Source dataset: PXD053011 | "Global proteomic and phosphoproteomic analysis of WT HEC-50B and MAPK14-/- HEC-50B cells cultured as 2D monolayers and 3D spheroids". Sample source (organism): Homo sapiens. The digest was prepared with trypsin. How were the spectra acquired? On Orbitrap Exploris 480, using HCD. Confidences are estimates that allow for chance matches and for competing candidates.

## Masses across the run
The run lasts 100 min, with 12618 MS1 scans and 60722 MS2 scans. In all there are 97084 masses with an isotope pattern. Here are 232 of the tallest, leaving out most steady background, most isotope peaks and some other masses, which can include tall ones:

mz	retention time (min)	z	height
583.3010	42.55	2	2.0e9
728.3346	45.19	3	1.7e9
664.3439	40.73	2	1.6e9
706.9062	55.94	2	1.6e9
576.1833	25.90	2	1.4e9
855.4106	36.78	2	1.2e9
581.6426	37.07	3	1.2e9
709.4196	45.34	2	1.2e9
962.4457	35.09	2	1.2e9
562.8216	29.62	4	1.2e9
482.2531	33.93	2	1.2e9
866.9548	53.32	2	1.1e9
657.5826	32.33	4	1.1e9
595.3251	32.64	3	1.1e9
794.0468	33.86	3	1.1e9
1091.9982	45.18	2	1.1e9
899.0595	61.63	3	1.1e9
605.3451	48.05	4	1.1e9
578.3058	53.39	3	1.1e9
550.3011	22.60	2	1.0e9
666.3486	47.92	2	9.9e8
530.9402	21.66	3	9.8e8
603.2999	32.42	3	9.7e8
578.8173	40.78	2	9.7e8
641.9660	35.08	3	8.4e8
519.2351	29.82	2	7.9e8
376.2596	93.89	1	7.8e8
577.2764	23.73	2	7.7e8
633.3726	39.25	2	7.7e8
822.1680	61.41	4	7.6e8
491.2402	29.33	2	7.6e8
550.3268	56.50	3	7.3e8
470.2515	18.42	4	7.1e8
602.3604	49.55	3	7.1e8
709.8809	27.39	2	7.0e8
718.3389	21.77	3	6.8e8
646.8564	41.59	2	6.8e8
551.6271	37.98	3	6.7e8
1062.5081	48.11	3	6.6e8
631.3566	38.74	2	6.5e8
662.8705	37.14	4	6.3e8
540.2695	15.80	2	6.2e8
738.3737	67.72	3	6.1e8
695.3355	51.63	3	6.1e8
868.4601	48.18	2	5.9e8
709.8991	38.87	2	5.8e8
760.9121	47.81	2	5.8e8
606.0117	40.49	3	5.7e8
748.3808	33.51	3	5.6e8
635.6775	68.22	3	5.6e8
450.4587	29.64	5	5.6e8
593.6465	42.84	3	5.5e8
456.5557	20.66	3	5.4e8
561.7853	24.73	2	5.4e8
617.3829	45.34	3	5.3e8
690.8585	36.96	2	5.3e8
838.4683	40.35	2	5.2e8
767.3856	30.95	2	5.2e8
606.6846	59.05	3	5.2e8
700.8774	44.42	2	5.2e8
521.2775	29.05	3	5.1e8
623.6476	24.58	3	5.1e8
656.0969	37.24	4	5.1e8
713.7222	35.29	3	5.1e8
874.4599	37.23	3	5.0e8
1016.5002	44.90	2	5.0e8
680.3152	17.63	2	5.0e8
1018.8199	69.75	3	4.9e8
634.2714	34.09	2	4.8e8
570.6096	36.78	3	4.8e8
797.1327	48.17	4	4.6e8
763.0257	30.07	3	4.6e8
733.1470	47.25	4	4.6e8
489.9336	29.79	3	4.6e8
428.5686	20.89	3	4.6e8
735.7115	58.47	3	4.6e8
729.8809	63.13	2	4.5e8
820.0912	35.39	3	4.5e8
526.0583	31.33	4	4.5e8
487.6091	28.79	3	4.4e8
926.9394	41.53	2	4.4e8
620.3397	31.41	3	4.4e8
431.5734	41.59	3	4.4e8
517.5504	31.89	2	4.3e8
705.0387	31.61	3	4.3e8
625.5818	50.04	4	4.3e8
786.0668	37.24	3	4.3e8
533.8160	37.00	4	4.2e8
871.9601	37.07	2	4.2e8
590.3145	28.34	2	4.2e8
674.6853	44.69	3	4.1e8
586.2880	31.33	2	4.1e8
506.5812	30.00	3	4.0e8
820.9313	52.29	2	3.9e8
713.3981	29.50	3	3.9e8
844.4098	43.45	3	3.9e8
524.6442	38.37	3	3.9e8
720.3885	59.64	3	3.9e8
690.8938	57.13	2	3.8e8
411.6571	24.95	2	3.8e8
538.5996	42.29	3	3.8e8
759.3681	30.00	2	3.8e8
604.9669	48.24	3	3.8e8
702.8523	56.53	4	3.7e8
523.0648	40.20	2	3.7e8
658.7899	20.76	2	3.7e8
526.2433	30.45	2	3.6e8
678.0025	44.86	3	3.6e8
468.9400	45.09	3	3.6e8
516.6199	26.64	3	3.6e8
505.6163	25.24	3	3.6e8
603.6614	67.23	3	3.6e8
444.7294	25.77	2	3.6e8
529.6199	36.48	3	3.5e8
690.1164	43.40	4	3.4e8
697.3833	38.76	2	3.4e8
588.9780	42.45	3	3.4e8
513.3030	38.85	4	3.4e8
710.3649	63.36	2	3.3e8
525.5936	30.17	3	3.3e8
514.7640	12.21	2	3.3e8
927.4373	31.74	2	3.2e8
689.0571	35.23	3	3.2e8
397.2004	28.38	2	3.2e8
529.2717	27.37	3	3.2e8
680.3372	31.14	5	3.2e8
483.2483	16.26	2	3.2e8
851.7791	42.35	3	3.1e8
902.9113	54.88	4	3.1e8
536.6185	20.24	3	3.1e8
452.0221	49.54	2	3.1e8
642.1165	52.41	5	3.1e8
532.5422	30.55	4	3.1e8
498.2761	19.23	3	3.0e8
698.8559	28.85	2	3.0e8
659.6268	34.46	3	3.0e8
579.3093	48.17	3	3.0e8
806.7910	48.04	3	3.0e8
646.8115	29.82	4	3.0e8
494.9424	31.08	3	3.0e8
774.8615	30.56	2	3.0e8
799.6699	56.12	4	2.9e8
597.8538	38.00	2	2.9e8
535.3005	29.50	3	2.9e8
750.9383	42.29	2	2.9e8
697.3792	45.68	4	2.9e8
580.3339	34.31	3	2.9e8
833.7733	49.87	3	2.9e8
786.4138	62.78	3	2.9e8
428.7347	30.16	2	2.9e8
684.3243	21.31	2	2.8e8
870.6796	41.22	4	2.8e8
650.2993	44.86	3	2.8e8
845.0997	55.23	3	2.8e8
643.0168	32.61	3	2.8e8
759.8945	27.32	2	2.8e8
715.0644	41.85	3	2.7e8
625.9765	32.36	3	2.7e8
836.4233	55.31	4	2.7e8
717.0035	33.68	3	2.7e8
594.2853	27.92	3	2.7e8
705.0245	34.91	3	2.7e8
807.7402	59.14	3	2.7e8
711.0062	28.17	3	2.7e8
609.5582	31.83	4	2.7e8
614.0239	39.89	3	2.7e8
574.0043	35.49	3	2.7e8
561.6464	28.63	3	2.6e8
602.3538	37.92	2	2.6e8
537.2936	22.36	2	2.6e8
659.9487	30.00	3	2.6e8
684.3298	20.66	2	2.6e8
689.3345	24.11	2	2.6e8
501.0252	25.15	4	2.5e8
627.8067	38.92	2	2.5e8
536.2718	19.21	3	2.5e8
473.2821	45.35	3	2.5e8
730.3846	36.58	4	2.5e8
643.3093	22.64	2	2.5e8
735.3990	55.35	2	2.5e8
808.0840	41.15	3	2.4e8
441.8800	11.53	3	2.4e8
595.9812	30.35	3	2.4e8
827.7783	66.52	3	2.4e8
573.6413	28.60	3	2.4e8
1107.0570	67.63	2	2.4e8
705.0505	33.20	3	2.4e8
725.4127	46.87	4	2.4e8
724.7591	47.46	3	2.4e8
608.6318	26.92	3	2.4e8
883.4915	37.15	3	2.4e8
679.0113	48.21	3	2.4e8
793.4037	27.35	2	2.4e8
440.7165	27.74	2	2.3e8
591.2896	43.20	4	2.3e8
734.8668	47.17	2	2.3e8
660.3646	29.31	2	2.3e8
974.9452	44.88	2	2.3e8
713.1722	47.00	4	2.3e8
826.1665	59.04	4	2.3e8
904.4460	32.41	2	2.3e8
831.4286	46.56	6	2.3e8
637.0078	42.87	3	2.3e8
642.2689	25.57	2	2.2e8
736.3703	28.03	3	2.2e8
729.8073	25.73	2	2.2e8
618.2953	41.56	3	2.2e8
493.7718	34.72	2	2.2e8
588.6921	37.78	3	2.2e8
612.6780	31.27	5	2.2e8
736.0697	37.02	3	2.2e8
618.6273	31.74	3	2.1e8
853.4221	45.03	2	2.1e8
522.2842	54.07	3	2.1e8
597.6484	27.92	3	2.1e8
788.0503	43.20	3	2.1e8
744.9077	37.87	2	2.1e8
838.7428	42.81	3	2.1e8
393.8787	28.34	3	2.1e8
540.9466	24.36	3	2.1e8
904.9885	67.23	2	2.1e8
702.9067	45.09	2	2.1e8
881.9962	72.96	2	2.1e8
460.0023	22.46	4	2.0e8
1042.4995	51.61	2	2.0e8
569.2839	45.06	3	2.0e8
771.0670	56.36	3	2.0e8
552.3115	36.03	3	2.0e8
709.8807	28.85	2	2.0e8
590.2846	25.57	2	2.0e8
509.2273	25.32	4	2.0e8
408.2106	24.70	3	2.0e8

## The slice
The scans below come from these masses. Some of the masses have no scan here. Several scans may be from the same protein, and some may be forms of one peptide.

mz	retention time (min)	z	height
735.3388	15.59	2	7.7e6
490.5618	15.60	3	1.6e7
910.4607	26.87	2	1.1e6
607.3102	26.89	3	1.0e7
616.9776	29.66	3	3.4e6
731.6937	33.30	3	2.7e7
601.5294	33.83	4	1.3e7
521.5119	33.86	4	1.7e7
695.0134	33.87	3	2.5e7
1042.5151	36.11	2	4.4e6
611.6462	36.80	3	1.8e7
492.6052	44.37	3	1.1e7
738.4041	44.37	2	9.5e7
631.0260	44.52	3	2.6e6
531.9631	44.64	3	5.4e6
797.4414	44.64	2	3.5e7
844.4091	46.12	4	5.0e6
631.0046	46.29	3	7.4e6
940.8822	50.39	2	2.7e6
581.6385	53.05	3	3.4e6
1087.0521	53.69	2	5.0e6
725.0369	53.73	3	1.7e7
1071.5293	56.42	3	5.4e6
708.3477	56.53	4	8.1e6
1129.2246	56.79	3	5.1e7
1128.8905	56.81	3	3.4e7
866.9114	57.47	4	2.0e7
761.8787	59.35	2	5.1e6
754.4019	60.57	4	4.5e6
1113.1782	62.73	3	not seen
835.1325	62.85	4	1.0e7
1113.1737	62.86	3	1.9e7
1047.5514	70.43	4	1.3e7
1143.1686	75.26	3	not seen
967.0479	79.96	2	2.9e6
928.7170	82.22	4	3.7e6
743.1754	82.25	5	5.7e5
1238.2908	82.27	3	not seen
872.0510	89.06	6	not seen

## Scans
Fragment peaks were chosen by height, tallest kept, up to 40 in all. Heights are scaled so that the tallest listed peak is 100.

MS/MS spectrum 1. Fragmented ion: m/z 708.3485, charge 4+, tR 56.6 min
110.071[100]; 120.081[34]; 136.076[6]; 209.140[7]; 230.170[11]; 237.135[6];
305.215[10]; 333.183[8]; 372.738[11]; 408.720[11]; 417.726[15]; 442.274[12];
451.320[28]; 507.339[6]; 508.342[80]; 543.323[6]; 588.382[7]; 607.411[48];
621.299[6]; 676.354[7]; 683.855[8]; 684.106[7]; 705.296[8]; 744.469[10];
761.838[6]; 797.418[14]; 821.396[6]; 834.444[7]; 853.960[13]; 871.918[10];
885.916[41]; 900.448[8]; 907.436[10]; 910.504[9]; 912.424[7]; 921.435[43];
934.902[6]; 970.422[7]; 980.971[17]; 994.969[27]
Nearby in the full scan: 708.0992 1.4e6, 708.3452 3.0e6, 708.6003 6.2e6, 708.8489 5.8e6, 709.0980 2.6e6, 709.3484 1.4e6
Candidate sequences: {"(tmtpro)-S(ph)C(cam)SYQLLLEHQRPSC(cam)IQGLR via the M+1 peak": "40%", "(tmtpro)-SC(cam)S(ph)YQLLLEHQRPSC(cam)IQGLR via the M+1 peak": "20%", "(tmtpro)-SC(cam)SY(ph)QLLLEHQRPSC(cam)IQGLR via the M+1 peak": "5%"}
The doubt is over which residue is modified.
Source protein: Rap guanine nucleotide exchange factor 3 (RAPGEF3, O95398), if the peptide is right
Labelled peaks (best match): immonium H (110.071); y13^2 (797.418); y14^2 (853.960); cleaved tag (305.215); y15^2 (910.504); y11^2 (676.354); b5-H3PO4 (912.424); immonium Y (136.076); b3-H3PO4 (621.299)

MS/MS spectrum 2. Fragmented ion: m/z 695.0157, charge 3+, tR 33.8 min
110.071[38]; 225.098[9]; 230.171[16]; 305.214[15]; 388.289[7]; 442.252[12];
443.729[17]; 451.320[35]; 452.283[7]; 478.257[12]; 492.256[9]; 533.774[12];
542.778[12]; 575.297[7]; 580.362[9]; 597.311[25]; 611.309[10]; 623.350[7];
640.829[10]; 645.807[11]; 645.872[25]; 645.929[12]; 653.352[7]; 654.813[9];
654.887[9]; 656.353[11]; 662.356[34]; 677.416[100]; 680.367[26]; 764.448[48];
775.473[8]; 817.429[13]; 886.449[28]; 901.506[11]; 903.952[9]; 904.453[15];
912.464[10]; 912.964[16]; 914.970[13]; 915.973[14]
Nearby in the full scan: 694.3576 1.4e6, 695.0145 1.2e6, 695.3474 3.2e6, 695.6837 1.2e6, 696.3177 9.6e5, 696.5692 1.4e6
Candidate sequences: {"(tmtpro)-FNGGHS(ph)PTHSPEK(tmtpro)": "98%"}
Source protein: CD2-associated protein (CD2AP, Q9Y5K6)
Labelled peaks: y3 (677.416); y4 (764.448); immonium H (110.071); y1 (451.320); parent-H3PO4^3 (662.356); b6-H3PO4 (886.449); b4 (680.367); b6-H3PO4^2 (443.729); cleaved tag (305.214); b5 (817.429); y5-H2O^2 (442.252); b8-H3PO4^2 (542.778); y5 (901.506); b9-H3PO4^2 (611.309); y2 (580.362); int HS (225.098); b7-H3PO4^2 (492.256); b1 (452.283); y9-H3PO4^2 (653.352); b3 (623.350)

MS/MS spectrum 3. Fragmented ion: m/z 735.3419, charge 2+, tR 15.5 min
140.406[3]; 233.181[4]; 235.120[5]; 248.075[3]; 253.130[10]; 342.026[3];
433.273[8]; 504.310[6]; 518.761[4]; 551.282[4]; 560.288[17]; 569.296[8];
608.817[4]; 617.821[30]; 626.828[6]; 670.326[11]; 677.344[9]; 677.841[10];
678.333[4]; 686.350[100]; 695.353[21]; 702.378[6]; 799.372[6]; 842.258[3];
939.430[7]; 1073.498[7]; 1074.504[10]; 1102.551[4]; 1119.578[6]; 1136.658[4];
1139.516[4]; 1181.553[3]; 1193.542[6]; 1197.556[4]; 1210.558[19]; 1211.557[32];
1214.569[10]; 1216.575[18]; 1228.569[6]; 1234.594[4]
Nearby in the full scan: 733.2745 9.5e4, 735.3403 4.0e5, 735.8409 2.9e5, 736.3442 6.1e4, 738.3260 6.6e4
Candidate sequences: {"(tmtpro)-QAS(ph)ESSSRPH": "98%"}
Source protein: Uridine-cytidine kinase 2 (UCK2, Q9BZX2)
Labelled peaks: parent-H3PO4^2 (686.350); b8-H3PO4^2 (560.288); y6 (670.326); y2 (253.130); b1 (433.273); y9-H3PO4 (939.430); b8-H3PO4 (1119.578); b4-H3PO4 (702.378); y7 (799.372); b2 (504.310); y2-H2O (235.120); b9-H3PO4^2 (608.817)

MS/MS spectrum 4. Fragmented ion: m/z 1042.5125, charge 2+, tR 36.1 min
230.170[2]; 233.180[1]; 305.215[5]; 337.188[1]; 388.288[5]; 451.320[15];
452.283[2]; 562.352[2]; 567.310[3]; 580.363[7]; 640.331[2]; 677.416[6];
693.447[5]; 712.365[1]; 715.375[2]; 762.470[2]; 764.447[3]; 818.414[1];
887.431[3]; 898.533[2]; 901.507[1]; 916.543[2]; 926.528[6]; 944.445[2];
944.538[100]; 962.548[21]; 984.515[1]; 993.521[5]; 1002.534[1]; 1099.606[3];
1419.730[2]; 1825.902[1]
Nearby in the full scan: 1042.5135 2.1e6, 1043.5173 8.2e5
Against scan 2, the neutral mass is about 0.99 Da heavier. The peaks in common include that scan's b1, y1, y2, y3, y4 and y5. Shifted by that mass: scan 2's b5 to 818.414.
Candidate sequences: {"(tmtpro)-FN(deam)GGHS(ph)PTHSPEK(tmtpro)": "90%"}
Source protein: CD2-associated protein (CD2AP, Q9Y5K6)
Labelled peaks: y1 (451.320); y2 (580.363); y3 (677.416); parent-H3PO4^2 (993.521); cleaved tag (305.215); b2 (567.310); y4 (764.447); b6-H3PO4 (887.431); y7 (1099.606); y11-H3PO4 (1419.730); y2-H2O (562.352); b1 (452.283); b5 (818.414); y5 (901.507)

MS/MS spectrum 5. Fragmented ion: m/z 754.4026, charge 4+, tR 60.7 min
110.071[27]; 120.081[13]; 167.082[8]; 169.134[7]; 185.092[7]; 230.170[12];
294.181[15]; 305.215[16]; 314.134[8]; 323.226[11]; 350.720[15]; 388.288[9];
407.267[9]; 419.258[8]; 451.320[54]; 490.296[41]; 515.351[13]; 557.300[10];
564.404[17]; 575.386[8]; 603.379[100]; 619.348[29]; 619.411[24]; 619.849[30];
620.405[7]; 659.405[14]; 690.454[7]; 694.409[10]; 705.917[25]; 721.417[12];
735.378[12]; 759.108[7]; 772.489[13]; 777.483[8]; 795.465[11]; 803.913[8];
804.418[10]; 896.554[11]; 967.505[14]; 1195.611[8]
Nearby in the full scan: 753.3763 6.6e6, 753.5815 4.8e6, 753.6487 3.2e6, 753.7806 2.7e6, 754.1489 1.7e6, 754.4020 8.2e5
Candidate sequences: {"(tmtpro)-NALPPVLT(ph)TVN(deam)GQSPPEHSAPAK(tmtpro)": "70%", "(tmtpro)-NALPPVLTTVNGQS(ph)PPEHSAPAK(tmtpro) via the M+1 peak": "10%"}
Source protein: La-related protein 1 (LARP1, Q6PKG0), if the peptide is right
Labelled peaks (best match): b3 (603.379); y1 (451.320); b2 (490.296); y9^2 13C (619.849); y9^2 (619.348); immonium H (110.071); y3 (619.411); cleaved tag (305.215); int PPV (294.181); b6 (896.554); y13-H2O^2 13C (804.418); int LPPV (407.267); a3 (575.386); y5 (777.483); int SP-H2O (167.082); y13-H2O^2 (803.913); b1 (419.258); int SP (185.092); y4 (690.454)

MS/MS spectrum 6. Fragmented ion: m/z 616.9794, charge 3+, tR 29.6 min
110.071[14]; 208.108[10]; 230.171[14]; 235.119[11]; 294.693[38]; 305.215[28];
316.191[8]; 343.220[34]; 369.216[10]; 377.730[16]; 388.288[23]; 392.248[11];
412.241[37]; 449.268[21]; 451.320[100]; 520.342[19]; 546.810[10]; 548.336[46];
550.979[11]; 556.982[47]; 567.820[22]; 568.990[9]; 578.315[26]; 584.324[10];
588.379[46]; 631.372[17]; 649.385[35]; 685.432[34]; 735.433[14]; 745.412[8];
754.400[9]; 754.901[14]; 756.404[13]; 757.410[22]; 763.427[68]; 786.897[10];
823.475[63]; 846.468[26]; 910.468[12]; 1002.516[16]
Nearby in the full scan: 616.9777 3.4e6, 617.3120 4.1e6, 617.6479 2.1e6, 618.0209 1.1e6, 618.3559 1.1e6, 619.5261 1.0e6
Candidate sequences: {"(tmtpro)-SGVTNM(ox)SS(ph)PHK(tmtpro)": "95%"}
Source protein: TBC1 domain family member 13 (TBC1D13, Q9NVG8)
Labelled peaks: y1 (451.320); b5 (763.427); b3 (548.336); y2 (588.379); y2^2 (294.693); b4 (649.385); y3 (685.432); y3^2 (343.220); cleaved tag (305.215); b6-CH4SO (846.468); b2 (449.268); a3 (520.342); b4-H2O (631.372); y4-H3PO4^2 (377.730); a5 (735.433); immonium H (110.071); b6 (910.468); int PH (235.119); b1 (392.248); parent-H3PO4^3 (584.324); b5-H2O (745.412)

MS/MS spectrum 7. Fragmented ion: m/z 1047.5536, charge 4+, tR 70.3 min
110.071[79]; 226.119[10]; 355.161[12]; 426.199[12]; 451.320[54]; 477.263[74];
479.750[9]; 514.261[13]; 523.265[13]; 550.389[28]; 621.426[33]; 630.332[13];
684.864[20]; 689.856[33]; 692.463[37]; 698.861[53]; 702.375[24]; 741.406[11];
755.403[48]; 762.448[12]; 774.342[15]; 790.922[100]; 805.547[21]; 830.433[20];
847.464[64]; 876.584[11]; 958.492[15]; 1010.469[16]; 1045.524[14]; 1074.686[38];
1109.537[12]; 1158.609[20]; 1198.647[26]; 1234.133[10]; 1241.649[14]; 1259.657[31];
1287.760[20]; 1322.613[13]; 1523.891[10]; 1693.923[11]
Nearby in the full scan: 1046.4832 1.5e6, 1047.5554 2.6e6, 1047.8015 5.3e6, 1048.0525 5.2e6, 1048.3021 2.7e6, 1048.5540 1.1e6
Candidate sequences: {"(tmtpro)-GDPQQQSITHIAIPQEAYNAVHVSGS(ph)PTALAAVK(tmtpro)": "80%", "(tmtpro)-GDPQQQSITHIAIPQEAYNAVHVS(ph)GSPTALAAVK(tmtpro)": "15%"}
The doubt is over which residue is modified.
Source protein: Transcriptional regulator QRICH1 (QRICH1, Q2TAL8)
Labelled peaks (best match): b12^2 (790.922); immonium H (110.071); b2 (477.263); b13^2 (847.464); y1 (451.320); b10^2 (698.861); b11^2 (755.403); y8 (1074.686); y4 (692.463); b10-H2O^2 (689.856); y3 (621.426); b9 (1259.657); y2 (550.389); y21-H3PO4^2 (1198.647); b4 (702.375); y5 (805.547); b5 (830.433); y11-H3PO4 (1287.760); y11-NH3^2 (684.864); b8 (1158.609); b6 (958.492); b7 (1045.524); b9-H2O (1241.649); int PQE (355.161); int PQEA (426.199); y13-H3PO4^2 (762.448); y6 (876.584); b13 (1693.923); int PQ (226.119); y13-H3PO4 (1523.891); b20^2 (1234.133)

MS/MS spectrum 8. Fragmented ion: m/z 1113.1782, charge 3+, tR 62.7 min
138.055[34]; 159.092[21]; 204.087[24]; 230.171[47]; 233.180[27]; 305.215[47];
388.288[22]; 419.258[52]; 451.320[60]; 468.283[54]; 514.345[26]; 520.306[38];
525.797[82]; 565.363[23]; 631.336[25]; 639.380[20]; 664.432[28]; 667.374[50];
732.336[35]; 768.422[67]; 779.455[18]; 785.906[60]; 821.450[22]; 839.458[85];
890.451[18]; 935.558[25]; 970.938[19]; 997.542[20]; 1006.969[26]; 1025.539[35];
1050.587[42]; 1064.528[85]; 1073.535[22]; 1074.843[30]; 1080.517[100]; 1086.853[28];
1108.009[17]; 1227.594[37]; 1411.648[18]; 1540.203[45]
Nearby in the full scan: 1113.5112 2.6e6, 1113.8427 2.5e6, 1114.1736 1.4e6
Candidate sequences: {"(tmtpro)-NTFTAWSDEES(ph)DYEIDDRDVNK(tmtpro)": "98%"}
Source protein: La-related protein 1 (LARP1, Q6PKG0)
Labelled peaks: parent-H3PO4^3 (1080.517); b5 (839.458); y6^2 (525.797); b4 (768.422); y10^2 (785.906); y1 (451.320); y5^2 (468.283); b1 (419.258); b3 (667.374); cleaved tag (305.215); y6 (1050.587); b2 (520.306); b8 (1227.594); b6 (1025.539); y3 (664.432); y14-H3PO4^2 (1006.969); y8-NH3^2 (631.336); y5 (935.558); y2 (565.363); b5-H2O (821.450); immonium W (159.092); a3 (639.380); a6 (997.542); y4 (779.455); y16-H3PO4^2 (1108.009)

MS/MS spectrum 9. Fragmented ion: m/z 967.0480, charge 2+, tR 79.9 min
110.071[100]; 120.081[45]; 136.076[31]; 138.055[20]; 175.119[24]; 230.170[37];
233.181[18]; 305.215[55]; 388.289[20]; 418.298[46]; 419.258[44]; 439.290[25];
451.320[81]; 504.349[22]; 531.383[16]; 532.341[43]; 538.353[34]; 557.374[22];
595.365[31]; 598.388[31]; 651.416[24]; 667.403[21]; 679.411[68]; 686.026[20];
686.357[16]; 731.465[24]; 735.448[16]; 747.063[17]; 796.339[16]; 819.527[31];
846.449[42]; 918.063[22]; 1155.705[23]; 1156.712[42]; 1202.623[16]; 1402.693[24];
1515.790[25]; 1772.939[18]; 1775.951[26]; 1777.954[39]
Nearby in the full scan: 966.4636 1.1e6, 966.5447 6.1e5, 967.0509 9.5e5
Candidate sequences: {"(tmtpro)-LIAELWDS(ph)GIK(tmtpro)": "90%"}
Source protein: Histidine--tRNA ligase, mitochondrial (HARS2, P49590)
Labelled peaks: y1 (451.320); cleaved tag (305.215); b1 (418.298); y10 (1515.790); b4 (731.465); y9 (1402.693); y7 (1202.623); b2 (531.383)

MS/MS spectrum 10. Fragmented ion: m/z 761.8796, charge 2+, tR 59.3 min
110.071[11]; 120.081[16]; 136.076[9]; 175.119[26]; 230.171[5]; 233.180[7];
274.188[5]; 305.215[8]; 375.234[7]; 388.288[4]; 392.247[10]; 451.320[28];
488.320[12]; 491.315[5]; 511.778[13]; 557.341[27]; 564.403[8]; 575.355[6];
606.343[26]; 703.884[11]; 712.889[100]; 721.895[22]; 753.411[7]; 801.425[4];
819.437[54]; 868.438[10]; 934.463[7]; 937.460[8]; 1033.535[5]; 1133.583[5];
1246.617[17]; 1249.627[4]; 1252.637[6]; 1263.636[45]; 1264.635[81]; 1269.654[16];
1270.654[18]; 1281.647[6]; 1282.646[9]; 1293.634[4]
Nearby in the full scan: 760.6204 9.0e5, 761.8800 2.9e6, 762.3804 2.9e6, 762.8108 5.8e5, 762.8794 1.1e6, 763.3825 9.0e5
Candidate sequences: {"(tmtpro)-SVDFDS(ph)LTVR": "99%"}
Source protein: CD2-associated protein (CD2AP, Q9Y5K6)
Labelled peaks: parent-H3PO4^2 (712.889); y7-H3PO4 (819.437); y5-H3PO4 (557.341); y1 (175.119); b3 (606.343); immonium F (120.081); y4 (488.320); b1 (392.247); b5 (868.438); b6-H3PO4 (937.460); cleaved tag (305.215); b4 (753.411); y3 (375.234); y8-H3PO4 (934.463); b2 (491.315); y9-H3PO4 (1033.535); y2 (274.188)

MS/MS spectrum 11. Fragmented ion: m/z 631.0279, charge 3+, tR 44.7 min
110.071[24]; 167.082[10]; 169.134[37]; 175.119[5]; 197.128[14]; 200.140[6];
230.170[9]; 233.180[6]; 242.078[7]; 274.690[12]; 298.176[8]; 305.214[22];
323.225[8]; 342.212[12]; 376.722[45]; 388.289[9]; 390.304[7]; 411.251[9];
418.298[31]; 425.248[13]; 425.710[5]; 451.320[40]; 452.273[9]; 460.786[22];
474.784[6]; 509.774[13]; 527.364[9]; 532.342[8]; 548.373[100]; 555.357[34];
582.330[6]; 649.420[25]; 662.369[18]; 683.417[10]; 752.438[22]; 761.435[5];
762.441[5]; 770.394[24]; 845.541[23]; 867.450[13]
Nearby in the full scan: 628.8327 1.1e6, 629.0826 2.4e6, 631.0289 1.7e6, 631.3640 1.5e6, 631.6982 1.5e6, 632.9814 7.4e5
Candidate sequences: {"(tmtpro)-LHQS(ph)PVPVTPK(tmtpro)": "99%"}
Source protein: Transcription factor E2F7 (E2F7, Q96AV8)
Labelled peaks: y2 (548.373); b4-H3PO4^2 (376.722); y1 (451.320); int PV-CO (169.134); b2 (555.357); b1 (418.298); y3 (649.420); immonium H (110.071); y5 (845.541); cleaved tag (305.214); b4-H3PO4 (752.438); int PV (197.128); b5-H3PO4^2 (425.248); b3^2 (342.212); y2^2 (274.690); b3 (683.417); a2 (527.364); int PVT (298.176); a1 (390.304); b6-H3PO4^2 (474.784); b4^2 (425.710)

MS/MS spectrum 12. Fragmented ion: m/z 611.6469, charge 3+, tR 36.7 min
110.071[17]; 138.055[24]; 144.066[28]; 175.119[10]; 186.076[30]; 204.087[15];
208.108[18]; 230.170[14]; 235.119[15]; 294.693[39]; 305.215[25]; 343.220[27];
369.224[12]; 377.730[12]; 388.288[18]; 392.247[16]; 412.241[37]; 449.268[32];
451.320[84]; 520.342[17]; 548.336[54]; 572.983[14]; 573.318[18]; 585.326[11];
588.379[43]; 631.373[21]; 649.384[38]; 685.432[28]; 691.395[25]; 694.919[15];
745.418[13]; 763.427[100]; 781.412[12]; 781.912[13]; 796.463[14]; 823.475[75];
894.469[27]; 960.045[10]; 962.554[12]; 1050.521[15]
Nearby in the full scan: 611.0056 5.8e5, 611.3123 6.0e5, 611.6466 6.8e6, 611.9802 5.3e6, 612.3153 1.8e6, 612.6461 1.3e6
Against scan 6, this peptide measures about 16.00 Da lighter. Shared peaks include that scan's b3, b4, b5, y1, y2, y2^2, y3 and y3^2. Shifted by that mass: that scan's b6 to 894.469.
Candidate sequences: {"(tmtpro)-SGVTNMSS(ph)PHK(tmtpro)": "95%"}
Source protein: TBC1 domain family member 13 (TBC1D13, Q9NVG8)
Labelled peaks: b5 (763.427); y1 (451.320); b3 (548.336); y2 (588.379); y2^2 (294.693); b4 (649.384); b2 (449.268); y3 (685.432); y3^2 (343.220); b6 (894.469); cleaved tag (305.215); b4-H2O (631.373); a3 (520.342); immonium H (110.071); b1 (392.247); b8-H3PO4 (1050.521); int PH (235.119); b5-H2O (745.418); y4-H3PO4^2 (377.730)

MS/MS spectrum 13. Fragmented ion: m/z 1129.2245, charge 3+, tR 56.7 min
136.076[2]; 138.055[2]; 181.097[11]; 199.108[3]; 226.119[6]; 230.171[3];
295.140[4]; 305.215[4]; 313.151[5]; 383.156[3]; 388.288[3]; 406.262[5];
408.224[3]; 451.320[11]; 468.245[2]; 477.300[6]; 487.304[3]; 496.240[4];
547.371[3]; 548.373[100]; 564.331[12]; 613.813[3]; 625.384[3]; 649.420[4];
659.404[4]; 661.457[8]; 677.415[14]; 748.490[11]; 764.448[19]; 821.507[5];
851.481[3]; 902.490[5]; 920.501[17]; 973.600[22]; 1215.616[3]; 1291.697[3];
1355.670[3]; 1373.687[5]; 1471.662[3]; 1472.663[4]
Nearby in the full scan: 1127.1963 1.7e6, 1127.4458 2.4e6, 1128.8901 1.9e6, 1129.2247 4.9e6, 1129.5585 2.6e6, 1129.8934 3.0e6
Candidate sequences: {"(tmtpro)-TASISSS(ph)PSEGTPTVGSYGC(cam)TPQSLPK(tmtpro) via the M+1 peak": "85%", "(tmtpro)-TASISSSPS(ph)EGTPTVGSYGC(cam)TPQSLPK(tmtpro) via the M+1 peak": "5%", "(tmtpro)-TASISSSPSEGT(ph)PTVGSYGC(cam)TPQSLPK(tmtpro) via the M+1 peak": "5%"}
The doubt is over which residue is modified.
Source protein: La-related protein 1 (LARP1, Q6PKG0)
Labelled peaks (best match): y2 (548.373); y6 (973.600); b5 (764.448); b7-H3PO4 (920.501); b4 (677.415); b3 (564.331); y4 (748.490); int TP-H2O (181.097); y1 (451.320); y3 (661.457); b2 (477.300); int PQ (226.119); int PQS (313.151); b1 (406.262); cleaved tag (305.215); int PQS-H2O (295.140); a4 (649.420); b4-H2O (659.404); b12-H2O 13C (1472.663); b6 (851.481); int TP (199.108); b12-H2O (1471.662); y6^2 (487.304); y9 (1291.697); immonium Y (136.076)

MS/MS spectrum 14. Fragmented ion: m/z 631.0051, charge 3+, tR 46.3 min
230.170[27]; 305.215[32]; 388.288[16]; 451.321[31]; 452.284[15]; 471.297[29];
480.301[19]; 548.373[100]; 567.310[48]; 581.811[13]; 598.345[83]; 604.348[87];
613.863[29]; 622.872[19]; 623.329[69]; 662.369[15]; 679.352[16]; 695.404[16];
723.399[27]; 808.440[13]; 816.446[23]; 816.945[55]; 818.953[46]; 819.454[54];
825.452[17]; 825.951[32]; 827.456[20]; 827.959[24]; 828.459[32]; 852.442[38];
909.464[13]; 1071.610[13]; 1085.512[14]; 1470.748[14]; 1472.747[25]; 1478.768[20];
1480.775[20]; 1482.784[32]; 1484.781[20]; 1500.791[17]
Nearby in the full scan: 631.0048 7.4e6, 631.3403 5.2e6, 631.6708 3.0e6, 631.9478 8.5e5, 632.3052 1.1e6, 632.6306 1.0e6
Candidate sequences: {"(tmtpro)-FDGVEGPRT(ph)PK(tmtpro)": "99%"}
Source protein: La-related protein 1 (LARP1, Q6PKG0)
Labelled peaks: y2 (548.373); parent-H3PO4^3 (598.345); b9-H3PO4^2 (623.329); b2 (567.310); b5 (852.442); cleaved tag (305.215); y1 (451.321); y9-H3PO4^2 (613.863); y6-H3PO4^2 (471.297); b4 (723.399); a4 (695.404); b1 (452.284); b6 (909.464); b8^2 (581.811)

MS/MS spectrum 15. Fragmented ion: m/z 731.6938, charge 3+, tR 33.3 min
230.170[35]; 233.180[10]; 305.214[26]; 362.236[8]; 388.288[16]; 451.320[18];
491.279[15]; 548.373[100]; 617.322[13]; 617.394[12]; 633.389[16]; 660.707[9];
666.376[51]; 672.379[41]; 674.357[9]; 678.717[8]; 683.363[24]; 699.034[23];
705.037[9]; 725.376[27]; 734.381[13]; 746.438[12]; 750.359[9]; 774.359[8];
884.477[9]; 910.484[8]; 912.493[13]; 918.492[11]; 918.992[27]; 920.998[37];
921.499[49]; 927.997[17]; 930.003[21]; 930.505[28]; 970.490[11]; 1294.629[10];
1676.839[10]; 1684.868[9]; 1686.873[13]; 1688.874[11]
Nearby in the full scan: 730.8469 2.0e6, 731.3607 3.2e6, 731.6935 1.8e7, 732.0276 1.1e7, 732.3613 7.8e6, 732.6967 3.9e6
Candidate sequences: {"(tmtpro)-GEGS(ph)DSK(tmtpro)ES(ph)PK(tmtpro)": "65%", "(tmtpro)-GEGSDS(ph)K(tmtpro)ES(ph)PK(tmtpro)": "30%"}
The doubt is over which residue is modified.
Source protein: La-related protein 1 (LARP1, Q6PKG0)
Labelled peaks (best match): y2 (548.373); cleaved tag (305.214); parent-H3PO4^3 (699.034); y1 (451.320); y6-H3PO4^2 (633.389); b2 (491.279); b4-H3PO4 (617.322); y3-H3PO4 (617.394); y4-H3PO4 (746.438); b9-H3PO4^2 (774.359); b1 (362.236)

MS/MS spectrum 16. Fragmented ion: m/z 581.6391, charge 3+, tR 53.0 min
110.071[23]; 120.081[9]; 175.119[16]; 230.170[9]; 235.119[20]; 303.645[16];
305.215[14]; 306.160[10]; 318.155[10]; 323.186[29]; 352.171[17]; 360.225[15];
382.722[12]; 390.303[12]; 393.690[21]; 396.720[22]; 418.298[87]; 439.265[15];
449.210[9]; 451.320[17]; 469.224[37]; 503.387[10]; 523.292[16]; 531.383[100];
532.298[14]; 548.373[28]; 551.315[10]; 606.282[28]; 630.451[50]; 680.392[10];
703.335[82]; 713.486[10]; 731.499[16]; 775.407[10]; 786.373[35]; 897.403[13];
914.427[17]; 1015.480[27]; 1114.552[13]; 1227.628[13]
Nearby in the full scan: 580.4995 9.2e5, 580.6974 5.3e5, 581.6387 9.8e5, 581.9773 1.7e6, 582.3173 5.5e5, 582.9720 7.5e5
Candidate sequences: {"(tmtpro)-LIVTQT(ph)PHYMR": "99%"}
Source protein: La-related protein 1 (LARP1, Q6PKG0)
Labelled peaks: b2 (531.383); b1 (418.298); y5 (703.335); b3 (630.451); y3 (469.224); y6-H3PO4 (786.373); y4 (606.282); y8-H3PO4 (1015.480); immonium H (110.071); y6-H3PO4^2 (393.690); int PH (235.119); y5^2 (352.171); y7-H3PO4 (914.427); y1 (175.119); b4 (731.499); y4^2 (303.645); cleaved tag (305.215); y9-H3PO4 (1114.552); y10-H3PO4 (1227.628); a1 (390.303); b4-H2O (713.486); a2 (503.387); y2 (306.160)

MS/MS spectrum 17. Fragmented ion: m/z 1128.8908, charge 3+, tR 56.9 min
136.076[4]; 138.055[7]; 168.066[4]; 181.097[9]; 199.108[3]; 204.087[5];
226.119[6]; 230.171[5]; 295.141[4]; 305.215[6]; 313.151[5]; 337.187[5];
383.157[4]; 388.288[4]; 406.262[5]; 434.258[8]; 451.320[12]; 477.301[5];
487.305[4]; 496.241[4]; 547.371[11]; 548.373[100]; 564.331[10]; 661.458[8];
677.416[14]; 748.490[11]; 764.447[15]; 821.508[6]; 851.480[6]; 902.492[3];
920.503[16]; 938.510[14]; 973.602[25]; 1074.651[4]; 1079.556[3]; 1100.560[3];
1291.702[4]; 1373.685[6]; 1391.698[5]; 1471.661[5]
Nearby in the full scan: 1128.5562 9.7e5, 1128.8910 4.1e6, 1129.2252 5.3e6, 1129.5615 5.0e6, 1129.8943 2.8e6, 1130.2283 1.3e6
Candidate sequences: {"(tmtpro)-TASISSSPS(ph)EGTPTVGSYGC(cam)TPQSLPK(tmtpro)": "50%", "(tmtpro)-TASISSSPSEGT(ph)PTVGSYGC(cam)TPQSLPK(tmtpro)": "35%"}
The doubt is over which residue is modified.
Source protein: La-related protein 1 (LARP1, Q6PKG0)
Labelled peaks (best match): y2 (548.373); y6 (973.602); b7-H2O (920.503); b5 (764.447); b7 (938.510); b4 (677.416); y1 (451.320); y4 (748.490); b3 (564.331); int TP-H2O (181.097); y3 (661.458); b6 (851.480); cleaved tag (305.215); int PQ (226.119); b1 (406.262); int PQS (313.151); b12-H3PO4 (1391.698); b12-H2O (1471.661); b2 (477.301); int PQS-H2O (295.141); y6^2 (487.305); y9 (1291.702); immonium Y (136.076); y7 (1074.651); int TP (199.108)

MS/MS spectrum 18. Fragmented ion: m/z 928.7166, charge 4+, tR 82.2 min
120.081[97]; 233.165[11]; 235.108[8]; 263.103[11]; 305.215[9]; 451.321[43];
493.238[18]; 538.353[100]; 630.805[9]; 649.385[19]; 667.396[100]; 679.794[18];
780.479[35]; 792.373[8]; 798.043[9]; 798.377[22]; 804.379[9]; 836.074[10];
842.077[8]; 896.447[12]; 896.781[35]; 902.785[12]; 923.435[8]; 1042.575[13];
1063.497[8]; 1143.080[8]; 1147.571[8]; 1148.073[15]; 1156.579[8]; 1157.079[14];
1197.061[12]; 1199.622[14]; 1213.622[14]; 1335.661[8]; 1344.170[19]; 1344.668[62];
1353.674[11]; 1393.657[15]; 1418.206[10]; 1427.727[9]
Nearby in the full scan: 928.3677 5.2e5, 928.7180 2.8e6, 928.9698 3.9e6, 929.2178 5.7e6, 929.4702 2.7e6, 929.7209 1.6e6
Candidate sequences: {"(tmtpro)-IRS(ph)EDEEDLGNARPSAPSTLFDFLESK(tmtpro)": "90%"}
Source protein: Tudor domain-containing protein 3 (TDRD3, Q9H7E2)
Labelled peaks: y3 (667.396); y2 (538.353); immonium F (120.081); y1 (451.321); y4 (780.479); b22-H3PO4^2 (1344.170); y3-H2O (649.385); b5^2 (493.238); b8^2 (679.794); b19-H3PO4^2 13C (1157.079); y6 (1042.575); b19-NH3^2 (1197.061); int FD (263.103); cleaved tag (305.215); b8-H3PO4^2 (630.805); b19-H3PO4^2 (1156.579); int FD-CO (235.108)

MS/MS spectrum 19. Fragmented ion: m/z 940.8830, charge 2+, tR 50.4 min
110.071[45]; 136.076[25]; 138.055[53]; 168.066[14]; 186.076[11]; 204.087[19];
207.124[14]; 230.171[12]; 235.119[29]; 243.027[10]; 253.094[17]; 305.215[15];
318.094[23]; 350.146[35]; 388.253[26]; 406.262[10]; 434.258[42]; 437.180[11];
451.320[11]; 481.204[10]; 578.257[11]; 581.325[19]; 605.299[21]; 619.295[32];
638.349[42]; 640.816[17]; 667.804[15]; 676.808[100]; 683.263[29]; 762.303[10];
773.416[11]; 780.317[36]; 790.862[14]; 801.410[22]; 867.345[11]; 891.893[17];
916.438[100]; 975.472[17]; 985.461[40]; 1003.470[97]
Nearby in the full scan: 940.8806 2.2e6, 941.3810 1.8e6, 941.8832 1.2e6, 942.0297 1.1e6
Candidate sequences: {"(tmtpro)-EFGYDSPHDLDS(ph)D": "99%"}
Source protein: Probable RNA polymerase II nuclear localization protein SLC7A6OS (SLC7A6OS, Q96CW6)
Labelled peaks: b5 (916.438); b9^2 (676.808); b6 (1003.470); immonium H (110.071); b1 (434.258); b3 (638.349); b6-H2O (985.461); y7-H3PO4 (780.317); int PHD (350.146); b8^2 (619.295); int PH (235.119); y6-H3PO4 (683.263); immonium Y (136.076); y3-H3PO4 (318.094); b4 (801.410); b2 (581.325); int HD (253.094); parent-H3PO4^2 (891.893); a6 (975.472); cleaved tag (305.215); b9-H2O^2 (667.804); b11^2 (790.862); int PH-CO (207.124); int PHDLD (578.257); int DSPH (437.180); a4 (773.416); y8-H3PO4 (867.345); a1 (406.262); int HDLD (481.204)

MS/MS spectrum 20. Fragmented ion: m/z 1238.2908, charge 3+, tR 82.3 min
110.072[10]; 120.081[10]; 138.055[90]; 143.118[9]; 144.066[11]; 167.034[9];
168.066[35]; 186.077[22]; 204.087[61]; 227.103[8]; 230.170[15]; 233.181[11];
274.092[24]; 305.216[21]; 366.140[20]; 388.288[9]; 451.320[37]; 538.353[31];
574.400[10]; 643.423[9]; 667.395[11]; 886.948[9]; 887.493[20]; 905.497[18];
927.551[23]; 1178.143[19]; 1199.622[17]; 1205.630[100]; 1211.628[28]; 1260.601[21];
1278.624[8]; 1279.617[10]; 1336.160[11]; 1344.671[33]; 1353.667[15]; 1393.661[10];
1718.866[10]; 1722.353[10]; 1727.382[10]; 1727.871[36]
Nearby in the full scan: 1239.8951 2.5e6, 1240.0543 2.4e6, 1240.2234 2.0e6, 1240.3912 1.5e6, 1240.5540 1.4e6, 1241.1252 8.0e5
Candidate sequences: {"(tmtpro)-IRS(ph)EDEEDLGN(deam)ARPSAPSTLFDFLESK(tmtpro)": "35%", "(tmtpro)-IRSEDEEDLGNARPS(ph)APSTLFDFLESK(tmtpro) via the M+1 peak": "15%", "(tmtpro)-IRS(ph)EDEEDLGNARPSAPSTLFDFLESK(tmtpro) via the M+1 peak": "15%", "(tmtpro)-IRSEDEEDLGNARPSAPS(ph)TLFDFLESK(tmtpro) via the M+1 peak": "15%"}
Source protein: Tudor domain-containing protein 3 (TDRD3, Q9H7E2), if the peptide is right
Labelled peaks (best match): parent-H3PO4^3 (1205.630); y1 (451.320); b22-H3PO4^2 (1344.671); y2 (538.353); y5 (927.551); b8-H3PO4 (1260.601); cleaved tag (305.216); b5-H3PO4 (887.493); y3 (667.395); immonium F (120.081); b2 (574.400); b13-H3PO4^2 (886.948); b3-H3PO4 (643.423)

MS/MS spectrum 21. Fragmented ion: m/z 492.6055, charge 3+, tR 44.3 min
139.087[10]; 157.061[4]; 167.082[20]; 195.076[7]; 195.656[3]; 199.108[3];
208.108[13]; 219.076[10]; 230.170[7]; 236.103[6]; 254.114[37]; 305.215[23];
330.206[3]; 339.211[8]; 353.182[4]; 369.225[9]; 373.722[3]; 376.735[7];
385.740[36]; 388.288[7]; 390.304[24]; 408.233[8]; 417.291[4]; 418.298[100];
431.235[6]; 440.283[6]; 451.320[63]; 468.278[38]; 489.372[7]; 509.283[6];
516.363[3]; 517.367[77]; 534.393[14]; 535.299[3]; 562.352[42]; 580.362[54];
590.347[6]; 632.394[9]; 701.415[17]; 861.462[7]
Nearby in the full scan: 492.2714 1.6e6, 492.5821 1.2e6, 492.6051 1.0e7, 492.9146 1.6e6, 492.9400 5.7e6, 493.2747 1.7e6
Candidate sequences: {"(tmtpro)-IVDS(ph)PEK(tmtpro)": "90%"}
Source protein: Kinetochore protein Nuf2 (NUF2, Q9BZD4)
Labelled peaks: b1 (418.298); b2 (517.367); y1 (451.320); y2 (580.362); y2-H2O (562.352); a1 (390.304); cleaved tag (305.215); b4-H3PO4 (701.415); b3 (632.394); y3^2 (339.211); a2 (489.372); y5-H3PO4 (861.462); y5-H3PO4^2 (431.235); y3-H2O^2 (330.206); y4-H3PO4^2 (373.722)

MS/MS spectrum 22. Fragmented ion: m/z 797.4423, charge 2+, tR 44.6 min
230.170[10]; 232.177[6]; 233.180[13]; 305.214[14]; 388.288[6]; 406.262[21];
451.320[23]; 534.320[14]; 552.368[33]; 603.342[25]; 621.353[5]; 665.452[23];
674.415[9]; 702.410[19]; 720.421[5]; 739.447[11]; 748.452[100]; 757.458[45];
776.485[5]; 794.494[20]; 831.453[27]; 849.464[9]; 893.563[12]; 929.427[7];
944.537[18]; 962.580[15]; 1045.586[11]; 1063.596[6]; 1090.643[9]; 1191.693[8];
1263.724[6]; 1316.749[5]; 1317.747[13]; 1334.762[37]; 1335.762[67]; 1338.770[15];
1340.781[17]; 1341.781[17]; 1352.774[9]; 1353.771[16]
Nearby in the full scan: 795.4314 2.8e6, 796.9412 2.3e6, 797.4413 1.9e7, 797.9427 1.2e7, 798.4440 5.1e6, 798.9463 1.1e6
Candidate sequences: {"(tmtpro)-TQS(ph)VEITK(tmtpro)": "99%"}
Source protein: CD2-associated protein (CD2AP, Q9Y5K6)
Labelled peaks: parent-H3PO4^2 (748.452); y2 (552.368); b5-H3PO4 (831.453); b3-H3PO4 (603.342); y3 (665.452); y1 (451.320); b1 (406.262); y4 (794.494); b4-H3PO4 (702.410); b6-H3PO4 (944.537); y6-H3PO4 (962.580); b2 (534.320); cleaved tag (305.214); y5 (893.563); b7-H3PO4 (1045.586); y7-H3PO4 (1090.643); b5 (929.427); y4-H2O (776.485)

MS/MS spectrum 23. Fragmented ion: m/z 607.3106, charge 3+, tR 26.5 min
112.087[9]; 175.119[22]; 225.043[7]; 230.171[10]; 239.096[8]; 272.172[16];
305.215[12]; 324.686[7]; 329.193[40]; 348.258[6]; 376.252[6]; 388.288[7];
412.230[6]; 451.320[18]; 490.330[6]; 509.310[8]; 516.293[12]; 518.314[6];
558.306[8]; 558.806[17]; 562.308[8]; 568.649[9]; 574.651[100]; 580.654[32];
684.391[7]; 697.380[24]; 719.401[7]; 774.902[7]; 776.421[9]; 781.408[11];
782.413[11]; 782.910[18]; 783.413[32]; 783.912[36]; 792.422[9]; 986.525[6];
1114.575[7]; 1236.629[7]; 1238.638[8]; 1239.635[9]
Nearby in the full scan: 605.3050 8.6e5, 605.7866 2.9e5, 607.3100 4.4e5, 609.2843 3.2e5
Candidate sequences: {"(tmtpro)-ASQGAGPSRPPT(ph)PGR": "99%"}
Source protein: Rap guanine nucleotide exchange factor 3 (RAPGEF3, O95398)
Labelled peaks: parent-H3PO4^3 (574.651); y3 (329.193); b12-H3PO4^2 (697.380); y1 (175.119); b9^2 (558.806); cleaved tag (305.215); immonium R-NH3 (112.087); b6 (776.421); b5 (719.401); b1 (376.252); y4-H3PO4 (412.230); a1 (348.258)

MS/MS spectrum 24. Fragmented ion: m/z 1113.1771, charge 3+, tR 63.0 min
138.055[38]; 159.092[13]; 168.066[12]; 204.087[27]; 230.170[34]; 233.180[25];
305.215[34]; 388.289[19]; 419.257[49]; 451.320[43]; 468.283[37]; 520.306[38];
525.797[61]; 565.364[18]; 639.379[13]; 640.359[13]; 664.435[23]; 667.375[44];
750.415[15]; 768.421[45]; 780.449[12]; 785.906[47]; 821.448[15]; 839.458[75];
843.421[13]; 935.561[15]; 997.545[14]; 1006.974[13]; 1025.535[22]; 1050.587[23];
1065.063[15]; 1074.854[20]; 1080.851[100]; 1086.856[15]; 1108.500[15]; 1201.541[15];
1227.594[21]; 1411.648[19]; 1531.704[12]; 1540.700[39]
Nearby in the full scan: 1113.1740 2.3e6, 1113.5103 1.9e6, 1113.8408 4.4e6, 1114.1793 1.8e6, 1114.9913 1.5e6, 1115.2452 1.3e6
The same precursor as scan 8 and at about the same time. Shared peaks include that scan's y1, y2, y3, y5, y5^2, y6, y6^2 and y10^2.
Candidate sequences: {"(tmtpro)-NTFTAWSDEES(ph)DYEIDDRDVNK(tmtpro)": "98%"}
Source protein: La-related protein 1 (LARP1, Q6PKG0)
Labelled peaks: b5 (839.458); y6^2 (525.797); b1 (419.257); y10^2 (785.906); b4 (768.421); b3 (667.375); y1 (451.320); b2 (520.306); y5^2 (468.283); cleaved tag (305.215); y3 (664.435); y6 (1050.587); b6 (1025.535); b8 (1227.594); y2 (565.364); b4-H2O (750.415); b5-H2O (821.448); y5 (935.561); a6 (997.545); y11^2 (843.421); y14-H3PO4^2 (1006.974); immonium W (159.092); a3 (639.379)

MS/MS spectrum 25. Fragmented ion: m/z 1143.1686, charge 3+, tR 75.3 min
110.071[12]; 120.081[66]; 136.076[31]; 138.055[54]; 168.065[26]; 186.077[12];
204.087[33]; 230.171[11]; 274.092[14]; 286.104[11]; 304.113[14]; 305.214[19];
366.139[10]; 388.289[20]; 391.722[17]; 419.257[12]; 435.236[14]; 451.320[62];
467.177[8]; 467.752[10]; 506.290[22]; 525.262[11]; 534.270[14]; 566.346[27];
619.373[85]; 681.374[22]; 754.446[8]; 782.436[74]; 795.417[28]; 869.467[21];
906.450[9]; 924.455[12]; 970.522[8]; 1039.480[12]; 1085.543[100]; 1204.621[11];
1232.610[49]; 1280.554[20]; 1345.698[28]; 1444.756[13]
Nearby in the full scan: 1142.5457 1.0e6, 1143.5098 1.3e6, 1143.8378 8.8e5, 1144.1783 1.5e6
Candidate sequences: {"(tmtpro)-NSLYSTDFIVFNDNDGS(ph)DDENDDK(tmtpro)": "99%"}
Source protein: Zinc finger protein 292 (ZNF292, O60281)
Labelled peaks: b7 (1085.543); b3 (619.373); b4 (782.436); immonium F (120.081); y1 (451.320); b8 (1232.610); immonium Y (136.076); b9 (1345.698); y4 (795.417); y2 (566.346); y3 (681.374); b2 (506.290); b5 (869.467); y9-H3PO4 (1280.554); cleaved tag (305.214); int STD (304.113); b10 (1444.756); b1 (419.257); y6 (1039.480); y5 (924.455); int STD-H2O (286.104); a8 (1204.621); y5-H2O (906.450); int YSTD (467.177); b6 (970.522); a4 (754.446)

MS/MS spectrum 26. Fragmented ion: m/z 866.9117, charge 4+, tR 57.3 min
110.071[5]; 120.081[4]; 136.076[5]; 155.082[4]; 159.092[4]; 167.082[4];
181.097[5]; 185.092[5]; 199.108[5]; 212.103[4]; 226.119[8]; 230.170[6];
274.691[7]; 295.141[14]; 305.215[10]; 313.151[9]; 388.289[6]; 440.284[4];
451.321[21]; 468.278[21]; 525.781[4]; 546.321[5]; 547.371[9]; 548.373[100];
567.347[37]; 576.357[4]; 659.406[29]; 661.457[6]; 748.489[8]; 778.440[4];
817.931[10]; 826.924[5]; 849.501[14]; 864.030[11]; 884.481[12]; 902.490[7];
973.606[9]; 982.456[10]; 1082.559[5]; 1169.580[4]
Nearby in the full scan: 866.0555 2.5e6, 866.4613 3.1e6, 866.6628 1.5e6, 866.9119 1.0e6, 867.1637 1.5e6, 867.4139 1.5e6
Candidate sequences: {"(tmtpro)-TAS(ph)ISSS(ph)PSEGTPTVGSYGC(cam)TPQSLPK(tmtpro)": "25%", "(tmtpro)-TAS(ph)IS(ph)SSPSEGTPTVGSYGC(cam)TPQSLPK(tmtpro)": "10%", "(tmtpro)-TAS(ph)ISS(ph)SPSEGTPTVGSYGC(cam)TPQSLPK(tmtpro)": "5%", "(tmtpro)-TASIS(ph)SS(ph)PSEGTPTVGSYGC(cam)TPQSLPK(tmtpro)": "5%"}
The doubt is over which residue is modified.
Source protein: La-related protein 1 (LARP1, Q6PKG0), if the peptide is right
Labelled peaks (best match): y2 (548.373); b4-H3PO4 (659.406); y1 (451.321); int PQS-H2O (295.141); cleaved tag (305.215); y6 (973.606); int PQS (313.151); y4 (748.489); int PQ (226.119); y2^2 (274.691); y3 (661.457); b3-H3PO4 (546.321); int TP-H2O (181.097); int TP (199.108); immonium Y (136.076); int PS (185.092); int PS-H2O (167.082)

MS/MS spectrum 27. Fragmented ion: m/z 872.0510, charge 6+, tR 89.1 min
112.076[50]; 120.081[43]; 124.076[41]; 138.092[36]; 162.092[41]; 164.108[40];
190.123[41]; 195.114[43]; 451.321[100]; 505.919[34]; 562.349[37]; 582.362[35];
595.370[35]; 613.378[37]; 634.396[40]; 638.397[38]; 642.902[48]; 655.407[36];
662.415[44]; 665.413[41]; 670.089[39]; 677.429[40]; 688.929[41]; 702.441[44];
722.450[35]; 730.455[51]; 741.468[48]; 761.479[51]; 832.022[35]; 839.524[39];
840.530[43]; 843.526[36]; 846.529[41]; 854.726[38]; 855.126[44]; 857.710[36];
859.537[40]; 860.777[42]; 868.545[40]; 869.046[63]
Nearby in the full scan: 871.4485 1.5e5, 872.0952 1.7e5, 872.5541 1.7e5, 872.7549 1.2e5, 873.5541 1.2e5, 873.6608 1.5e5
Candidate sequences: no peptide assigned

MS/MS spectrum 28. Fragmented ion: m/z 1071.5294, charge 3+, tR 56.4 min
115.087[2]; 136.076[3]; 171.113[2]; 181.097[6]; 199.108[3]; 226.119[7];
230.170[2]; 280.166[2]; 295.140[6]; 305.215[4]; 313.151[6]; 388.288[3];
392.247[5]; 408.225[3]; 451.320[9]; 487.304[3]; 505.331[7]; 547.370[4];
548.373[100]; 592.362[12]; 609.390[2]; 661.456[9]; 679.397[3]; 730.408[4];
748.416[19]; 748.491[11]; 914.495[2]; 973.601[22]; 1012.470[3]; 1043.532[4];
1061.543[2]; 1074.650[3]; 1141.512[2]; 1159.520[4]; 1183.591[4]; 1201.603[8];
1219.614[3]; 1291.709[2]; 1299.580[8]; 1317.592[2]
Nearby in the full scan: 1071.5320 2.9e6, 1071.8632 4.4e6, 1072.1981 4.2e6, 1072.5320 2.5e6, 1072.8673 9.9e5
Candidate sequences: {"(tmtpro)-SISSS(ph)PSEGTPTVGSYGC(cam)TPQSLPK(tmtpro)": "95%"}
Source protein: La-related protein 1 (LARP1, Q6PKG0)
Labelled peaks: y2 (548.373); y6 (973.601); b5-H3PO4 (748.416); b3 (592.362); y4 (748.491); y3 (661.456); y1 (451.320); b10-H2O (1299.580); int PQ (226.119); b2 (505.331); int PQS (313.151); int TP-H2O (181.097); int PQS-H2O (295.140); b1 (392.247); b8 (1159.520); cleaved tag (305.215); b4 (679.397); int TP (199.108); y6^2 (487.304); b7-H2O (1012.470); b10-H3PO4 (1219.614); y7 (1074.650); immonium Y (136.076); b8-H2O (1141.512); b8-H3PO4 (1061.543); y9 (1291.709); int TP-CO (171.113); b10 (1317.592)

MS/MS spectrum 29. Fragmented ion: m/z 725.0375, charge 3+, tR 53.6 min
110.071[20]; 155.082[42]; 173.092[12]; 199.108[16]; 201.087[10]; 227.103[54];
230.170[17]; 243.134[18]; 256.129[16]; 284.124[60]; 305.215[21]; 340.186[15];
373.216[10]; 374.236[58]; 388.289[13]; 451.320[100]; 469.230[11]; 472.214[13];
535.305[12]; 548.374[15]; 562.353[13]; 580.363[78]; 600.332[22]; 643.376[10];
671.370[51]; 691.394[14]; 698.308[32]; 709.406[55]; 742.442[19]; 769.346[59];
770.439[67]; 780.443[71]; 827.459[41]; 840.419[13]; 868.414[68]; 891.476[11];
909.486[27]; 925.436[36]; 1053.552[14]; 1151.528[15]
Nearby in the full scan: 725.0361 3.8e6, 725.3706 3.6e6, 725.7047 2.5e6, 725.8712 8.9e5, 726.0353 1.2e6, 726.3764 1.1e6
Candidate sequences: {"(tmtpro)-S(ph)PEAVGPELEAEEK(tmtpro)": "99%"}
Source protein: PWWP domain-containing protein 2A (PWWP2A, Q96N64)
Labelled peaks: y1 (451.320); y2 (580.363); y4 (780.443); b5 (868.414); b5-H3PO4 (770.439); int GPE (284.124); b4 (769.346); y3 (709.406); int PE (227.103); b4-H3PO4 (671.370); int GP (155.082); b6-H3PO4 (827.459); b6 (925.436); b3 (698.308); y5 (909.486); b3-H3PO4 (600.332); cleaved tag (305.215); int EL (243.134); int PE-CO (199.108); b8 (1151.528); int PEL (340.186); y3-H2O (691.394); b8-H3PO4 (1053.552); y2-H2O (562.353); a5 (840.419); b1 (472.214); int EA-CO (173.092); y5-H2O (891.476); int PELE (469.230); int EA (201.087)

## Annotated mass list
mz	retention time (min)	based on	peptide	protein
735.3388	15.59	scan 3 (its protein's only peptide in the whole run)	(tmtpro)-QAS(ph)ESSSRPH	UCK2 (rests on one peptide)
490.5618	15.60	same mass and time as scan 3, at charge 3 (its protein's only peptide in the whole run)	(tmtpro)-QAS(ph)ESSSRPH	UCK2 (rests on one peptide)
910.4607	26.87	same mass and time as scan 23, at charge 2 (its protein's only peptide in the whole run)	(tmtpro)-ASQGAGPSRPPT(ph)PGR	RAPGEF3 (rests on one peptide)
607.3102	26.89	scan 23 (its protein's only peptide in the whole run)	(tmtpro)-ASQGAGPSRPPT(ph)PGR	RAPGEF3 (rests on one peptide)
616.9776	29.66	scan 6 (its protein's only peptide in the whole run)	(tmtpro)-SGVTNM(ox)SS(ph)PHK(tmtpro)	TBC1D13 (rests on one peptide)
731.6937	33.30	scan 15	(tmtpro)-GEGS(ph)DSK(tmtpro)ES(ph)PK(tmtpro) (site uncertain)	LARP1
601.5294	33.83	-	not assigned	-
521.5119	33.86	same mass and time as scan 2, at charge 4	(tmtpro)-FNGGHS(ph)PTHSPEK(tmtpro)	CD2AP
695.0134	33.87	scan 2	(tmtpro)-FNGGHS(ph)PTHSPEK(tmtpro)	CD2AP
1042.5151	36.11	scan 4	(tmtpro)-FN(deam)GGHS(ph)PTHSPEK(tmtpro)	CD2AP
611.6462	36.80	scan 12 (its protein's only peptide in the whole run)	(tmtpro)-SGVTNMSS(ph)PHK(tmtpro)	TBC1D13 (rests on one peptide)
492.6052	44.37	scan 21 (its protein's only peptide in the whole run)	(tmtpro)-IVDS(ph)PEK(tmtpro)	NUF2 (rests on one peptide)
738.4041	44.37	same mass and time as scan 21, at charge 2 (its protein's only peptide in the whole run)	(tmtpro)-IVDS(ph)PEK(tmtpro)	NUF2 (rests on one peptide)
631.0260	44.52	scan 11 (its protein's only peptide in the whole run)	(tmtpro)-LHQS(ph)PVPVTPK(tmtpro)	E2F7 (rests on one peptide)
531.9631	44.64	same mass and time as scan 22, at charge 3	(tmtpro)-TQS(ph)VEITK(tmtpro)	CD2AP
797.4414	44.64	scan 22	(tmtpro)-TQS(ph)VEITK(tmtpro)	CD2AP
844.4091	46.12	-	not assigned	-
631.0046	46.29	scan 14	(tmtpro)-FDGVEGPRT(ph)PK(tmtpro)	LARP1
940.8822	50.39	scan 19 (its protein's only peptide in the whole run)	(tmtpro)-EFGYDSPHDLDS(ph)D	SLC7A6OS (rests on one peptide)
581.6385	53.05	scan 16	(tmtpro)-LIVTQT(ph)PHYMR	LARP1
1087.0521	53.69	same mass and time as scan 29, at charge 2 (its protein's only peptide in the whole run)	(tmtpro)-S(ph)PEAVGPELEAEEK(tmtpro)	PWWP2A (rests on one peptide)
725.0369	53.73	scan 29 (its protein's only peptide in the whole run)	(tmtpro)-S(ph)PEAVGPELEAEEK(tmtpro)	PWWP2A (rests on one peptide)
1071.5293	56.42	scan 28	(tmtpro)-SISSS(ph)PSEGTPTVGSYGC(cam)TPQSLPK(tmtpro)	LARP1
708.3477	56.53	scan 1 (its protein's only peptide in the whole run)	(tmtpro)-S(ph)C(cam)SYQLLLEHQRPSC(cam)IQGLR via the M+1 peak (only a guess)	RAPGEF3, if the peptide is right (rests on one peptide)
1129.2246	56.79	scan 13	(tmtpro)-TASISSS(ph)PSEGTPTVGSYGC(cam)TPQSLPK(tmtpro) via the M+1 peak (site uncertain)	LARP1
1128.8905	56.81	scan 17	(tmtpro)-TASISSSPS(ph)EGTPTVGSYGC(cam)TPQSLPK(tmtpro) (site uncertain)	LARP1
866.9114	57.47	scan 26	(tmtpro)-TAS(ph)ISSS(ph)PSEGTPTVGSYGC(cam)TPQSLPK(tmtpro) (only a guess)	LARP1, if the peptide is right
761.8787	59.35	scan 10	(tmtpro)-SVDFDS(ph)LTVR	CD2AP
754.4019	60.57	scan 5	(tmtpro)-NALPPVLT(ph)TVN(deam)GQSPPEHSAPAK(tmtpro) (uncertain)	LARP1, if the peptide is right
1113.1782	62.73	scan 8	(tmtpro)-NTFTAWSDEES(ph)DYEIDDRDVNK(tmtpro)	LARP1
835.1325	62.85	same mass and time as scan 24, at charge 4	(tmtpro)-NTFTAWSDEES(ph)DYEIDDRDVNK(tmtpro)	LARP1
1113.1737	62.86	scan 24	(tmtpro)-NTFTAWSDEES(ph)DYEIDDRDVNK(tmtpro)	LARP1
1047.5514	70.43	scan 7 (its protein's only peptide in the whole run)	(tmtpro)-GDPQQQSITHIAIPQEAYNAVHVSGS(ph)PTALAAVK(tmtpro) (site uncertain)	QRICH1 (rests on one peptide)
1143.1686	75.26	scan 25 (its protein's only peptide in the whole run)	(tmtpro)-NSLYSTDFIVFNDNDGS(ph)DDENDDK(tmtpro)	ZNF292 (rests on one peptide)
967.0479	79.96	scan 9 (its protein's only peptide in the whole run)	(tmtpro)-LIAELWDS(ph)GIK(tmtpro)	HARS2 (rests on one peptide)
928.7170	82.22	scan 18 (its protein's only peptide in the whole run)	(tmtpro)-IRS(ph)EDEEDLGNARPSAPSTLFDFLESK(tmtpro)	TDRD3 (rests on one peptide)
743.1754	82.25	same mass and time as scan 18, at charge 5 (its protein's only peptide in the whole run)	(tmtpro)-IRS(ph)EDEEDLGNARPSAPSTLFDFLESK(tmtpro)	TDRD3 (rests on one peptide)
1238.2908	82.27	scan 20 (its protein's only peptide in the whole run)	(tmtpro)-IRS(ph)EDEEDLGN(deam)ARPSAPSTLFDFLESK(tmtpro) (only a guess)	TDRD3, if the peptide is right (rests on one peptide)
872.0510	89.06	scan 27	not assigned	-

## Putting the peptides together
- Scans 2, 4, 10 and 22: 3 peptides of CD2-associated protein (CD2AP, Q9Y5K6). These scans cover residues 254-261, 458-467 and 505-517 of its 639 residues.
- Scans 8, 13, 14, 15, 16, 17, 24 and 28: 6 peptides of La-related protein 1 (LARP1, Q6PKG0). These scans cover residues 212-222, 368-378, 621-642, 644-654 and 845-871 of its 1096 residues. Scans 5 and 26 may belong here too.